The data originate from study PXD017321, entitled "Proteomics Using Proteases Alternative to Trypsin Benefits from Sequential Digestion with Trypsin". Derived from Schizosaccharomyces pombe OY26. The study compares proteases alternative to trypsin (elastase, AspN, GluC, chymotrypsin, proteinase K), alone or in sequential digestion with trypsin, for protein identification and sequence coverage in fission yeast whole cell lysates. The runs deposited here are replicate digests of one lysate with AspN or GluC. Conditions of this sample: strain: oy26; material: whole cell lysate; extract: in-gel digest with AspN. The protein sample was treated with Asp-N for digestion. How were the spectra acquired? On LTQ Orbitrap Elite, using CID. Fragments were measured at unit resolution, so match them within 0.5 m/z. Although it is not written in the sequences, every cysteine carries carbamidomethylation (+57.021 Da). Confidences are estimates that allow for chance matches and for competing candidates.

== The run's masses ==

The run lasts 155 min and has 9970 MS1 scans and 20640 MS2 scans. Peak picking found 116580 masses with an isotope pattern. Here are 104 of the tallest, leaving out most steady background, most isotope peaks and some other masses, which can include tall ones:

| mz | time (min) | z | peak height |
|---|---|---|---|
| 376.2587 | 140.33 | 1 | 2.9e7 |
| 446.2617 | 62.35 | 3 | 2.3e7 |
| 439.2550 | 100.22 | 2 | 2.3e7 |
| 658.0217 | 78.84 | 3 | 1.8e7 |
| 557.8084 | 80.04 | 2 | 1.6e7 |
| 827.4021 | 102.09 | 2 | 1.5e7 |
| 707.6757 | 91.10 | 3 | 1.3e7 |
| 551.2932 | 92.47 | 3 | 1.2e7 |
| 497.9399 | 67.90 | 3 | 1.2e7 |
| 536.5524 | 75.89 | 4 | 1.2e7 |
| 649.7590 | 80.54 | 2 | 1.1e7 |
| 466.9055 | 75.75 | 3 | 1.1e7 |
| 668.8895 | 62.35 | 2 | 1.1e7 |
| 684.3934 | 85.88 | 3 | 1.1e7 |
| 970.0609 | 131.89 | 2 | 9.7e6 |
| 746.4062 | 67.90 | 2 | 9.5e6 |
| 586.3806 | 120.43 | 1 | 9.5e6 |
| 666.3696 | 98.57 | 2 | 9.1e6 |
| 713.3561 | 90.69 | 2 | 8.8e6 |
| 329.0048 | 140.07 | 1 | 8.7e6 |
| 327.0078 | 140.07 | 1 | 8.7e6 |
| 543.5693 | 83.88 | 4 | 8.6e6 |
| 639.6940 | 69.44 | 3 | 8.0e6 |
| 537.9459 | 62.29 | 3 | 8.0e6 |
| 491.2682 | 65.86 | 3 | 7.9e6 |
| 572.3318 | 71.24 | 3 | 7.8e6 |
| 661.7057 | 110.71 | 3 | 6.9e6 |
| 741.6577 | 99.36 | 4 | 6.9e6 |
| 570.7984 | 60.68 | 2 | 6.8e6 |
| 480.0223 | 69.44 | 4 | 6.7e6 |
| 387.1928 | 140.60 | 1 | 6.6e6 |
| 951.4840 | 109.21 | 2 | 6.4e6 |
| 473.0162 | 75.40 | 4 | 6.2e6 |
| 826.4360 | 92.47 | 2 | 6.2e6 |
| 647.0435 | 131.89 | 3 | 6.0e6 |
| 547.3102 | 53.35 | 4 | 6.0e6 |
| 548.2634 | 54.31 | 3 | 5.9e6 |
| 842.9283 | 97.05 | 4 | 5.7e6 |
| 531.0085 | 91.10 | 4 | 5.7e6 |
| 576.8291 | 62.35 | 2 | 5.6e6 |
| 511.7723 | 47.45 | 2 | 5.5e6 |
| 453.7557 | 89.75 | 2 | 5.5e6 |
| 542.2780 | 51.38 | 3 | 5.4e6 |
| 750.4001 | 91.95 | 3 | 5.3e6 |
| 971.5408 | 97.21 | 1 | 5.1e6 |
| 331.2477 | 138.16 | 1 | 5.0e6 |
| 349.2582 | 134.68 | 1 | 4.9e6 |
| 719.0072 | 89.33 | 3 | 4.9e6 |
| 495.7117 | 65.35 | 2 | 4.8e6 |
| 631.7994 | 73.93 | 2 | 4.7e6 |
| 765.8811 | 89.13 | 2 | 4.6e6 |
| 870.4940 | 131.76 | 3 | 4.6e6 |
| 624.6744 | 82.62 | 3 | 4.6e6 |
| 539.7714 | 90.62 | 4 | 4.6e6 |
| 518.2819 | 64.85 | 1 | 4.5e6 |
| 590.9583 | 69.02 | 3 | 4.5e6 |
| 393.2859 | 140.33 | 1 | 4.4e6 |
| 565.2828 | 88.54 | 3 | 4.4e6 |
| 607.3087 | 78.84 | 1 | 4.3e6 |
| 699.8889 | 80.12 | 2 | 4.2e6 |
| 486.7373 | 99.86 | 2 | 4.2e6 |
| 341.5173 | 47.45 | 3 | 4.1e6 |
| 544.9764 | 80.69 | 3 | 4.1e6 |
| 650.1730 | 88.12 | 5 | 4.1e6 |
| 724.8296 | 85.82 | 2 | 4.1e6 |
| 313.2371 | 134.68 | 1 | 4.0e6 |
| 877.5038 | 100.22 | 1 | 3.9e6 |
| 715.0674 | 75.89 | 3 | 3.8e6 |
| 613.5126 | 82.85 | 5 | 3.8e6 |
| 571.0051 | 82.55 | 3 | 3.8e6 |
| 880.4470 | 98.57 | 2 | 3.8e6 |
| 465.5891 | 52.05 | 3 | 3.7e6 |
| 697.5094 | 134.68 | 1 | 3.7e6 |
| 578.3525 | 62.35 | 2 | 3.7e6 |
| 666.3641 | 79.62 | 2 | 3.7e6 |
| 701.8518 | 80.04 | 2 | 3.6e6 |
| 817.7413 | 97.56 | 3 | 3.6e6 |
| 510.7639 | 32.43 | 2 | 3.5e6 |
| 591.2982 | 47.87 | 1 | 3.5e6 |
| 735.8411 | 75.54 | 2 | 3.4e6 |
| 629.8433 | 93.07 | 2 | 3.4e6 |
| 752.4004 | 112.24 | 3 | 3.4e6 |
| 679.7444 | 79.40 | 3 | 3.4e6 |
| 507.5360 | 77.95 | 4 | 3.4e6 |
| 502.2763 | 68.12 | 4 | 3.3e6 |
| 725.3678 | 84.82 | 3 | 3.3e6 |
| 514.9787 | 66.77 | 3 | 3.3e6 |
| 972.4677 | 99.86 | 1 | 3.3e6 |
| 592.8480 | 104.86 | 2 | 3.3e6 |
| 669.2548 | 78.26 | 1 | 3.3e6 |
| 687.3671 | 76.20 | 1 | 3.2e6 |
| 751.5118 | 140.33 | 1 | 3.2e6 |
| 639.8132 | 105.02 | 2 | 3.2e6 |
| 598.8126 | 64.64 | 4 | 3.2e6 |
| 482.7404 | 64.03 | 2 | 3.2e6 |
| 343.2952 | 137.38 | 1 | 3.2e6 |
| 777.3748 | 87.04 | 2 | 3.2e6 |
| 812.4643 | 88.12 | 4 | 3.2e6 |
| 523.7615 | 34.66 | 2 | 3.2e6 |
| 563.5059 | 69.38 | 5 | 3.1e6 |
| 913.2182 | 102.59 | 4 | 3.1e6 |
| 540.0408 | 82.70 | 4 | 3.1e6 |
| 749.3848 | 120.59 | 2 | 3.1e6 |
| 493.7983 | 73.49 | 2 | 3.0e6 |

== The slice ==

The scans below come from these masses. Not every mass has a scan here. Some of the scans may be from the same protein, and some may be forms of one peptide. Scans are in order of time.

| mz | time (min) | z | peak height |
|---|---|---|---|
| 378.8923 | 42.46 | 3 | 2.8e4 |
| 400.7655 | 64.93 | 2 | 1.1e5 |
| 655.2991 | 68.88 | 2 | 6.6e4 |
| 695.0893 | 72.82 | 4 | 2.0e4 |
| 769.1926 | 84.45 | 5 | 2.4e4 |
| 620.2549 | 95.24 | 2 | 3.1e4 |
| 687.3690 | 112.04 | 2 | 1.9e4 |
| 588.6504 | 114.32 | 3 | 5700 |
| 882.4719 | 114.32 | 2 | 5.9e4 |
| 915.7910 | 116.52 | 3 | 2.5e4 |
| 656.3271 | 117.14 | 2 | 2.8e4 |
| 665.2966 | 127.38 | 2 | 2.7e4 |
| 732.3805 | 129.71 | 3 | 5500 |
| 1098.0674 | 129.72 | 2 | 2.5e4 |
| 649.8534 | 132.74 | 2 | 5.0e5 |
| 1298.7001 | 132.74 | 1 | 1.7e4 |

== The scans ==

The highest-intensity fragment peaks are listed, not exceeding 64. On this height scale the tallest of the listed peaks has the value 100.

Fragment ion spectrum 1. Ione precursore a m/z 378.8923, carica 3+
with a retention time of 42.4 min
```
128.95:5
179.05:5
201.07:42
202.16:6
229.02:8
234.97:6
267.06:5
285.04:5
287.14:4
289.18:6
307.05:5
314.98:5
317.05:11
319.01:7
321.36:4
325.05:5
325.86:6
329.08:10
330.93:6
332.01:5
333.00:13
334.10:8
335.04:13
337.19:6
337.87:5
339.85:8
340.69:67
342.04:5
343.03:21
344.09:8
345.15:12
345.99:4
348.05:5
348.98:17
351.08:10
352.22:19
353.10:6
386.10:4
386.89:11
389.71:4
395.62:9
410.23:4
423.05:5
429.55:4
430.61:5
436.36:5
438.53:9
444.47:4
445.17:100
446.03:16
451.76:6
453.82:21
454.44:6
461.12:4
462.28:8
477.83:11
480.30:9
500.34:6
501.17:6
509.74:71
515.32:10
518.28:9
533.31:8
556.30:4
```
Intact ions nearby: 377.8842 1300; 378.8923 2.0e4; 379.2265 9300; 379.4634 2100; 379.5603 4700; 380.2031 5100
Proposed sequence: DLQKAVKPHV
How sure: confident
Lower-ranked matches: none
From: Probable DNA-directed RNA polymerase I subunit RPA2 (rpa2, Q9P7X8)
Interpreted peaks: 352.22: y3, 480.30: y4, 453.82: y8 2+, 340.69: y9 3+, 229.02: b2, 556.30: b5, 509.74: b9 2+, 201.07: a2, 329.08: a3, 353.10: y3 isotope

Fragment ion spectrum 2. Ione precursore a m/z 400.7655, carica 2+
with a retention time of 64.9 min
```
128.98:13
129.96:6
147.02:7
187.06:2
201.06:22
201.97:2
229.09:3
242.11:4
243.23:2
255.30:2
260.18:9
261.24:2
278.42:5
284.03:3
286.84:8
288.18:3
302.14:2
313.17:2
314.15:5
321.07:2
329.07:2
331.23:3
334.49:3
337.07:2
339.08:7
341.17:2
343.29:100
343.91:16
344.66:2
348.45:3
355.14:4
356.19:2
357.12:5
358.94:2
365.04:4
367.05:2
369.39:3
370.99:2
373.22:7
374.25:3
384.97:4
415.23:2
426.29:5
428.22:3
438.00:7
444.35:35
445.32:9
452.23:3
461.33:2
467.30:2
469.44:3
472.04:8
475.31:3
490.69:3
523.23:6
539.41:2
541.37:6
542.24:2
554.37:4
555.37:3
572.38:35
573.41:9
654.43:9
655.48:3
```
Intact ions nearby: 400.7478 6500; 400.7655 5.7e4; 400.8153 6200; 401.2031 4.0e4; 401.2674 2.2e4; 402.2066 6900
Proposed sequence: DLKALLK
How sure: confident
Lower-ranked matches: none
From: Protein HGH1 homolog (hgh1, Q10498)
Interpreted peaks: 147.02: y1, 260.18: y2, 373.22: y3, 444.35: y4, 572.38: y5, 343.29: y6 2+, 229.09: b2, 357.12: b3, 428.22: b4, 541.37: b5, 654.43: b6, 523.23: b5-H2O, 201.06: a2, 445.32: y4 isotope, 542.24: b5 isotope, 573.41: y5 isotope, 655.48: b6 isotope

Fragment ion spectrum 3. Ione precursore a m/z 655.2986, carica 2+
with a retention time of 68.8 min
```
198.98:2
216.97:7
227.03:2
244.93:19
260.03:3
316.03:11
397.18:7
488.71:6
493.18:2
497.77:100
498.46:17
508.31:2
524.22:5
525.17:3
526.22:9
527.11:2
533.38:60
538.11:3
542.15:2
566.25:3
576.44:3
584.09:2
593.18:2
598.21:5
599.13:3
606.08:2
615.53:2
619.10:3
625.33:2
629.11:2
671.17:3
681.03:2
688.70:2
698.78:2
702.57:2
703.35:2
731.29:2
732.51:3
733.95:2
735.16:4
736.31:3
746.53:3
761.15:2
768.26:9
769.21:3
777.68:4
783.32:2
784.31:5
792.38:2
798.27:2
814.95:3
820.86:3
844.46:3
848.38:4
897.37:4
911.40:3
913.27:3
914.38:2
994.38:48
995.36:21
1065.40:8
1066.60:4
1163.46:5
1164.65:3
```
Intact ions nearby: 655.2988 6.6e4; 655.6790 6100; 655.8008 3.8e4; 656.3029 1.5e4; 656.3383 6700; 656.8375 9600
Proposed sequence: DEAPEELEHIQ
How sure: confident
Lower-ranked matches: none
From: Protein HGH1 homolog (hgh1, Q10498)
Interpreted peaks: 260.03: y2, 397.18: y3, 526.22: y4, 768.26: y6, 897.37: y7, 994.38: y8, 497.77: y8 2+, 1065.40: y9, 533.38: y9 2+, 244.93: b2, 316.03: b3, 542.15: b5, 671.17: b6, 784.31: b7, 913.27: b8, 1163.46: b10, 227.03: b2-H2O, 216.97: a2, 527.11: y4 isotope, 769.21: y6 isotope, 914.38: b8 isotope, 995.36: y8 isotope, 1066.60: y9 isotope, 1164.65: b10 isotope

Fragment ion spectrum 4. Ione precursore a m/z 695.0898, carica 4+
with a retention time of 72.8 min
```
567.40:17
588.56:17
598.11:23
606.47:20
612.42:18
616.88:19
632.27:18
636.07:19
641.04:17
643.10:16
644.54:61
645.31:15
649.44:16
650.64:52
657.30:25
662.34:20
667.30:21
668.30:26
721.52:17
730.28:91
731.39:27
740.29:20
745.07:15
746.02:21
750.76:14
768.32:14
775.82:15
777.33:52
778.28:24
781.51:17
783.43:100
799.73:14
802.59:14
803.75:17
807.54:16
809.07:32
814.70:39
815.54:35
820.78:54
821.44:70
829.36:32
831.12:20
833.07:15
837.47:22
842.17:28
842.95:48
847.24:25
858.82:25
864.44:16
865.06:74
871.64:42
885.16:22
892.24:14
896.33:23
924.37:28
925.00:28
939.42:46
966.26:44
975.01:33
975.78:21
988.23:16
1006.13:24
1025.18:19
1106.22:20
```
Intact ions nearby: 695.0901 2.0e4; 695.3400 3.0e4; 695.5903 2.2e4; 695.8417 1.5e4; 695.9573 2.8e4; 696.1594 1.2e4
Proposed sequence: DAMILNKSAHERGFGYGTVYKGESF
How sure: confident
Lower-ranked matches: none
From: Probable DNA-directed RNA polymerase I subunit RPA2 (rpa2, Q9P7X8)
Interpreted peaks: 567.40: y5, 730.28: y6, 829.36: y7, 783.43: y21 3+, 820.78: y22 3+, 814.70: b15 2+, 924.37: b17 2+, 975.01: b18 2+, 650.64: b18 3+, 1106.22: b20 2+, 871.64: b24 3+, 731.39: y6 isotope

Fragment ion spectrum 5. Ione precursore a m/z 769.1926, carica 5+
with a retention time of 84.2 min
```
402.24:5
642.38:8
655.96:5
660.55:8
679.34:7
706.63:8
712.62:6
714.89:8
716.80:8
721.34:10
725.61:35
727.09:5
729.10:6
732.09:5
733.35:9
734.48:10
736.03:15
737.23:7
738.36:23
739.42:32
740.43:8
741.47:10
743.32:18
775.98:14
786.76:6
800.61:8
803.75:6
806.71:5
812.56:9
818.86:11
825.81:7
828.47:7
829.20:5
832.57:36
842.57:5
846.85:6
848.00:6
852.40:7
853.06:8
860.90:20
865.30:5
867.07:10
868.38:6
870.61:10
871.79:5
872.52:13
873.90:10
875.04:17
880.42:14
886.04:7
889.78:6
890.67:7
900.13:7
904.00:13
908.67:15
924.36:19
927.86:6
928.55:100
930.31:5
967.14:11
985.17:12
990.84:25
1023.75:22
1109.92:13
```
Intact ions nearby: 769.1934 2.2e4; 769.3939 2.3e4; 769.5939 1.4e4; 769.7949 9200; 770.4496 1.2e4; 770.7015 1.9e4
Proposed sequence: DKHGVQAKAYSCPIENRSAVIETTNQAVEELGGRL via the M+1 peak
How sure: confident
Lower-ranked matches: none
From: Sorbose reductase sou1 (sou1, Q9Y6Z9)
Interpreted peaks: 402.24: y4, 872.52: y8, 738.36: b20 3+, 775.98: b21 3+, 818.86: b22 3+, 924.36: b25 3+, 967.14: b26 3+, 990.84: b27 3+, 1023.75: b28 3+

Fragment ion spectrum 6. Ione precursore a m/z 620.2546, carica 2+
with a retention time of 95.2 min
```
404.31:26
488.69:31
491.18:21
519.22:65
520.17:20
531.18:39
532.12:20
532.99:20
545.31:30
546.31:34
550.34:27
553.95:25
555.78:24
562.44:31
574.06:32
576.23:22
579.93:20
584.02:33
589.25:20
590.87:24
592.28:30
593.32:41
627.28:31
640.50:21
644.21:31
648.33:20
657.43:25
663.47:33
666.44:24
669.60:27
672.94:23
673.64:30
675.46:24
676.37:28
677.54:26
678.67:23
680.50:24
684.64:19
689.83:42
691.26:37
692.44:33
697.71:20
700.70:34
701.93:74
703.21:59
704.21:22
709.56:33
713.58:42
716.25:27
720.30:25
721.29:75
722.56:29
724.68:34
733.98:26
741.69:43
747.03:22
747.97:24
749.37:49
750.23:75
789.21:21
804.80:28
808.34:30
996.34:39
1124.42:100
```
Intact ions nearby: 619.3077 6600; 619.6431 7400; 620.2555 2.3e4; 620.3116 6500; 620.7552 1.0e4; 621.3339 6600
Proposed sequence: DMPFTESGMQP
How sure: probable
Lower-ranked matches: none
From: Probable DNA-directed RNA polymerase I subunit RPA2 (rpa2, Q9P7X8)
Interpreted peaks: 519.22: y5, 648.33: y6, 749.37: y7, 1124.42: y10, 491.18: b4, 592.28: b5, 721.29: b6, 808.34: b7, 996.34: b9, 520.17: y5 isotope

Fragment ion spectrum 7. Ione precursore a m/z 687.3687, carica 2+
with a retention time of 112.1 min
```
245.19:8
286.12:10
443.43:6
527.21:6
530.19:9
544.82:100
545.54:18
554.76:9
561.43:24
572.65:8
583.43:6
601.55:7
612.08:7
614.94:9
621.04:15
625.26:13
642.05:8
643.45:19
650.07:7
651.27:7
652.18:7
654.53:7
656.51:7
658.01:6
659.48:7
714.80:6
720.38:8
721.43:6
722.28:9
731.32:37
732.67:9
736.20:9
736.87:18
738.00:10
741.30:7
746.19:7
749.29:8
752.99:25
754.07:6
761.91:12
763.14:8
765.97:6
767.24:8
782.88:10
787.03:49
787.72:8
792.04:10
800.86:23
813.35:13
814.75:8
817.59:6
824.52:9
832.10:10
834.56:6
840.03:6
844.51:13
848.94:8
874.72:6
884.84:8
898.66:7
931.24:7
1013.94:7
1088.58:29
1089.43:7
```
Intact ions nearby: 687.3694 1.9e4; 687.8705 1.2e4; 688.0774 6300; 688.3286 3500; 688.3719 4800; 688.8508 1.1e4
Proposed sequence: DGLPFIGIKLEDG
How sure: confident
Lower-ranked matches: none
From: Probable DNA-directed RNA polymerase I subunit RPA2 (rpa2, Q9P7X8)
Interpreted peaks: 561.43: y5, 731.32: y7, 844.51: y8, 1088.58: y10, 544.82: y10 2+, 601.55: y11 2+, 286.12: b3, 530.19: b5, 643.45: b6, 813.35: b8, 625.26: b6-H2O, 1089.43: y10 isotope

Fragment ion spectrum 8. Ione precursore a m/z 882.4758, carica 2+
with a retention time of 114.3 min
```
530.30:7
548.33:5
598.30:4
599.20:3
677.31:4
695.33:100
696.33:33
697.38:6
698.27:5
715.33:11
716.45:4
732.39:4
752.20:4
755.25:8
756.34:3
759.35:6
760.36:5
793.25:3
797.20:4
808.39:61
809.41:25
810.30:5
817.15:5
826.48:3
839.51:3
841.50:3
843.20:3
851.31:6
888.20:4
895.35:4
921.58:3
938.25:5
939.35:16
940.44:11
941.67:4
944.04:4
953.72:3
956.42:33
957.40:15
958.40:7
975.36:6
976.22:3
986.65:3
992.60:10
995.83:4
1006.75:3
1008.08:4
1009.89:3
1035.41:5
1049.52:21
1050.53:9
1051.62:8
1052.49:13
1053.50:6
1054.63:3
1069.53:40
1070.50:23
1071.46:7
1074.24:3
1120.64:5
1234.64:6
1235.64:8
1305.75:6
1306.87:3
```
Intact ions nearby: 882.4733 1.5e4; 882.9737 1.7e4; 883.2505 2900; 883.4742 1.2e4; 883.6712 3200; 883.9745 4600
Proposed sequence: DVMIANAGIAIPHLSLE
How sure: probable
Lower-ranked matches: none
From: Sorbose reductase sou1 (sou1, Q9Y6Z9)
Interpreted peaks: 598.30: y5, 695.33: y6, 808.39: y7, 992.60: y9, 1049.52: y10, 1120.64: y11, 1234.64: y12, 1305.75: y13, 530.30: b5, 715.33: b7, 956.42: b10, 1069.53: b11, 677.31: y6-H2O, 755.25: b8-NH3, 939.35: b10-NH3, 1052.49: b11-NH3, 696.33: y6 isotope, 716.45: b7 isotope, 756.34: b8-NH3 isotope, 809.41: y7 isotope, 940.44: b10-NH3 isotope, 957.40: b10 isotope, 1050.53: y10 isotope, 1053.50: b11-NH3 isotope, 1070.50: b11 isotope, 1306.87: y13 isotope

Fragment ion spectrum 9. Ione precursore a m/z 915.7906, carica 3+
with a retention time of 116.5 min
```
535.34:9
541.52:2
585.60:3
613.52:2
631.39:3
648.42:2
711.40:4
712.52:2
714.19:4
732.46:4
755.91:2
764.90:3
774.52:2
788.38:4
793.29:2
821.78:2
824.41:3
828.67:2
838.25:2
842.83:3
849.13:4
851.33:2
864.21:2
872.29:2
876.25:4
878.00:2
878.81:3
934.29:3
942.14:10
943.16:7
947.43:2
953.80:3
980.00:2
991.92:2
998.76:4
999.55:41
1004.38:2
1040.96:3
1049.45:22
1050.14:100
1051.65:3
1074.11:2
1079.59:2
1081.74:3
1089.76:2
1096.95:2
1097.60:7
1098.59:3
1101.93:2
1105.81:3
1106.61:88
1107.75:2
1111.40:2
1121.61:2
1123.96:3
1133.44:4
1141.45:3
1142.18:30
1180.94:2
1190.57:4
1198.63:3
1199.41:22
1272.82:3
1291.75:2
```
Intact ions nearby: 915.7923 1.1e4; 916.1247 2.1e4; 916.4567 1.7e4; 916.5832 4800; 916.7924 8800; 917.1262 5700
Proposed sequence: DSFNALTNAGLLNYAVKEIGEKCAF
How sure: confident
Lower-ranked matches: none
From: Probable DNA-directed RNA polymerase I subunit RPA2 (rpa2, Q9P7X8)
Interpreted peaks: 711.40: y6, 824.41: y7, 1081.74: y9, 942.14: y17 2+, 1049.45: y19 2+, 535.34: b5, 631.39: b6-NH3, 712.52: y6 isotope

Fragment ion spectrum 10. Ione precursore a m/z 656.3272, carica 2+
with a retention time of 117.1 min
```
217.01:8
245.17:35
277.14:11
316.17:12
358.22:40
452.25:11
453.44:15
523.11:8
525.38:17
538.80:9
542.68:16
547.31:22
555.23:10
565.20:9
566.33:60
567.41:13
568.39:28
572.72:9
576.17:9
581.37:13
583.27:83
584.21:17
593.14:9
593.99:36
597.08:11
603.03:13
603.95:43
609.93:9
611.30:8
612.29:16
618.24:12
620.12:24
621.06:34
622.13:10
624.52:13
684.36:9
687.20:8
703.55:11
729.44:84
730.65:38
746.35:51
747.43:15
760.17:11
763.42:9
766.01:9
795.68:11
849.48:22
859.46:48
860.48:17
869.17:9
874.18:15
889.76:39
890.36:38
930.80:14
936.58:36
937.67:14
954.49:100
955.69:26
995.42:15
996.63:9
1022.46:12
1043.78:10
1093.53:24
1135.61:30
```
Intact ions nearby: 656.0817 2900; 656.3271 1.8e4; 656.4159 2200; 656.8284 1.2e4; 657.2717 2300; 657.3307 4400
Proposed sequence: DELPGAYLYLAS
How sure: confident
Lower-ranked matches: none
From: Sorbose reductase sou1 (sou1, Q9Y6Z9)
Interpreted peaks: 566.33: y5, 729.44: y6, 954.49: y9, 245.17: b2, 358.22: b3, 583.27: b6, 746.35: b7, 859.46: b8, 1022.46: b9, 1135.61: b10, 565.20: b6-H2O, 567.41: y5 isotope, 584.21: b6 isotope, 747.43: b7 isotope, 860.48: b8 isotope, 955.69: y9 isotope

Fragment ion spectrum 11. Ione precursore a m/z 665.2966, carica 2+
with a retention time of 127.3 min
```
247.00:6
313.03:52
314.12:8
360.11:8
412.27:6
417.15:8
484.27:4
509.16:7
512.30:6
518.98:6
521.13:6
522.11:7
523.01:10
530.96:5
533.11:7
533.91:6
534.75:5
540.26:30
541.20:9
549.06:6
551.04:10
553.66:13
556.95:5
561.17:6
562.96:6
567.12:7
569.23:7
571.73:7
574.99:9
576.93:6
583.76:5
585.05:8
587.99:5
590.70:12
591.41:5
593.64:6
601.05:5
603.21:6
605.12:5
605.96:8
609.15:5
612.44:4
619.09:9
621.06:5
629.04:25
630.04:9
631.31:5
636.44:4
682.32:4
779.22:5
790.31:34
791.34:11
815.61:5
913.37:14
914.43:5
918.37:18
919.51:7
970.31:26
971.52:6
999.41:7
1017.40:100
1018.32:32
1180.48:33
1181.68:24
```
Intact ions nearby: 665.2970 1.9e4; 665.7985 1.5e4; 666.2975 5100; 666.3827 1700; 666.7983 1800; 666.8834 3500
Proposed sequence: DMLGPFEQVYM
How sure: confident
Lower-ranked matches: none
From: Probable DNA-directed RNA polymerase I subunit RPA2 (rpa2, Q9P7X8)
Interpreted peaks: 313.03: y2, 412.27: y3, 540.26: y4, 913.37: y7, 970.31: y8, 247.00: b2, 360.11: b3, 417.15: b4, 790.31: b7, 918.37: b8, 1017.40: b9, 1180.48: b10, 522.11: y4-H2O, 999.41: b9-H2O, 541.20: y4 isotope, 791.34: b7 isotope, 914.43: y7 isotope, 919.51: b8 isotope, 1018.32: b9 isotope

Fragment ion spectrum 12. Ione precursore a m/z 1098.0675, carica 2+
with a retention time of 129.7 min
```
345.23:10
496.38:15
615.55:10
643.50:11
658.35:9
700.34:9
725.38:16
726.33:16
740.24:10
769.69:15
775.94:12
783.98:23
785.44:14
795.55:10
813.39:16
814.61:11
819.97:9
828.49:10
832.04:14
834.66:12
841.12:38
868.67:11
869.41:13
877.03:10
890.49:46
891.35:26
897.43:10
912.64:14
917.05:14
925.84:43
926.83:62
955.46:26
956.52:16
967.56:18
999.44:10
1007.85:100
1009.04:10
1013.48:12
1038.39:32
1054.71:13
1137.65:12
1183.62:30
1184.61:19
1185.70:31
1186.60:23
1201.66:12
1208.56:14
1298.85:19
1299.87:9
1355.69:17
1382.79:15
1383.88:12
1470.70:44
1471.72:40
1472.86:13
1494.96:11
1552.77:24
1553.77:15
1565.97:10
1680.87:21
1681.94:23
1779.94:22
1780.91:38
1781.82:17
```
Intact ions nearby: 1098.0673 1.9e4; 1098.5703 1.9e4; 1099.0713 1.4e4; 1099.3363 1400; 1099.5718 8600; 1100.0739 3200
Against scan 7, the neutral mass is about 821.40 Da heavier. Recurring here: that scan's b8. Shifted by that mass, divided by the ion's charge: scan 7's y5 to 1382.79 (y12 here), y7 to 1552.77 (y14 here), y10 2+ to 955.46 (y17 2+ here).
Proposed sequence: DGLPFIGIKLEDGDPIVAYY
How sure: confident
Lower-ranked matches: none
From: Probable DNA-directed RNA polymerase I subunit RPA2 (rpa2, Q9P7X8)
Interpreted peaks: 345.23: y2, 725.38: y6, 897.43: y8, 1382.79: y12, 1552.77: y14, 955.46: y17 2+, 700.34: b7, 813.39: b8, 1054.71: b10, 1183.62: b11, 1355.69: b13, 1470.70: b14, 1680.87: b16, 841.12: b16 2+, 1779.94: b17, 890.49: b17 2+, 925.84: b18 2+, 1007.85: b19 2+, 795.55: b8-H2O, 785.44: a8, 1184.61: b11 isotope, 1383.88: y12 isotope, 1471.72: b14 isotope, 1553.77: y14 isotope, 1681.94: b16 isotope

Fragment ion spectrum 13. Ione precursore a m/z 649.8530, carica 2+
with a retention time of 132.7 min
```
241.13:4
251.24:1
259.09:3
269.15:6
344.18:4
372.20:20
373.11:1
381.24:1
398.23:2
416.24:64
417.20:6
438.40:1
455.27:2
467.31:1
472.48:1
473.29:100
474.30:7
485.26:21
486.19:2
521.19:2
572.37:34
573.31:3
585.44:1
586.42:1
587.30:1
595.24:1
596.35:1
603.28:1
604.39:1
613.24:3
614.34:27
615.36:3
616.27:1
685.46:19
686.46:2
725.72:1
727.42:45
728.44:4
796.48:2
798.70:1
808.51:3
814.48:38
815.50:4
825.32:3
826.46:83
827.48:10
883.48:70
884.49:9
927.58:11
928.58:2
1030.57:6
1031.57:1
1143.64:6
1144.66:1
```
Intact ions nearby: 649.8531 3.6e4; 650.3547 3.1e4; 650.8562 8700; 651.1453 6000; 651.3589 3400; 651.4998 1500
Proposed sequence: [Acetyl]-SELIELVGFLH
How sure: confident
Lower-ranked matches: none
From: Protein HGH1 homolog (hgh1, Q10498)
Interpreted peaks: 269.15: y2, 416.24: y3, 473.29: y4, 572.37: y5, 685.46: y6, 814.48: y7, 927.58: y8, 259.09: b2, 372.20: b3, 485.26: b4, 614.34: b5, 727.42: b6, 826.46: b7, 883.48: b8, 1030.57: b9, 1143.64: b10, 241.13: b2-H2O, 808.51: b7-H2O, 344.18: a3, 373.11: b3 isotope, 417.20: y3 isotope, 474.30: y4 isotope, 486.19: b4 isotope, 573.31: y5 isotope, 615.36: b5 isotope, 686.46: y6 isotope, 728.44: b6 isotope, 815.50: y7 isotope, 827.48: b7 isotope, 884.49: b8 isotope, 928.58: y8 isotope, 1031.57: b9 isotope, 1144.66: b10 isotope

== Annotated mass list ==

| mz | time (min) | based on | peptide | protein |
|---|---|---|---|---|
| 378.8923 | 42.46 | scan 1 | DLQKAVKPHV | rpa2 |
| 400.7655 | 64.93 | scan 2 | DLKALLK | hgh1 |
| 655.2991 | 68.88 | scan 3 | DEAPEELEHIQ | hgh1 |
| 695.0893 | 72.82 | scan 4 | DAMILNKSAHERGFGYGTVYKGESF | rpa2 |
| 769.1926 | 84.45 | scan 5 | DKHGVQAKAYSCPIENRSAVIETTNQAVEELGGRL via the M+1 peak | sou1 |
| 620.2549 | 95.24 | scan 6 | DMPFTESGMQP | rpa2 |
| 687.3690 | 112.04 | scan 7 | DGLPFIGIKLEDG | rpa2 |
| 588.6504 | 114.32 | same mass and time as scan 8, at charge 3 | DVMIANAGIAIPHLSLE | sou1 |
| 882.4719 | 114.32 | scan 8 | DVMIANAGIAIPHLSLE | sou1 |
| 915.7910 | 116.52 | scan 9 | DSFNALTNAGLLNYAVKEIGEKCAF | rpa2 |
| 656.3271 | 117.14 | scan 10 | DELPGAYLYLAS | sou1 |
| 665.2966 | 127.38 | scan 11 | DMLGPFEQVYM | rpa2 |
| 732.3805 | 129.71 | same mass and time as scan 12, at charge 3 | DGLPFIGIKLEDGDPIVAYY | rpa2 |
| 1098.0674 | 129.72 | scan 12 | DGLPFIGIKLEDGDPIVAYY | rpa2 |
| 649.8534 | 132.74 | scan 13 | [Acetyl]-SELIELVGFLH | hgh1 |
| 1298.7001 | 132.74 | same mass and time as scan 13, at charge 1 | [Acetyl]-SELIELVGFLH | hgh1 |

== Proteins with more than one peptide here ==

- Scans 1, 4, 6, 7, 9, 11 and 12: 7 peptides of Probable DNA-directed RNA polymerase I subunit RPA2 (rpa2, Q9P7X8). These scans cover residues 24-58, 647-657, 770-794, 829-848 and 920-930 of its 1174 residues.
- Scans 2, 3 and 13: 3 peptides of Protein HGH1 homolog (hgh1, Q10498). These scans cover residues 2-12, 50-56 and 332-342 of its 356 residues.
- Scans 5, 8 and 10: 3 peptides of Sorbose reductase sou1 (sou1, Q9Y6Z9). These scans cover residues 55-106 and 224-235 of its 255 residues.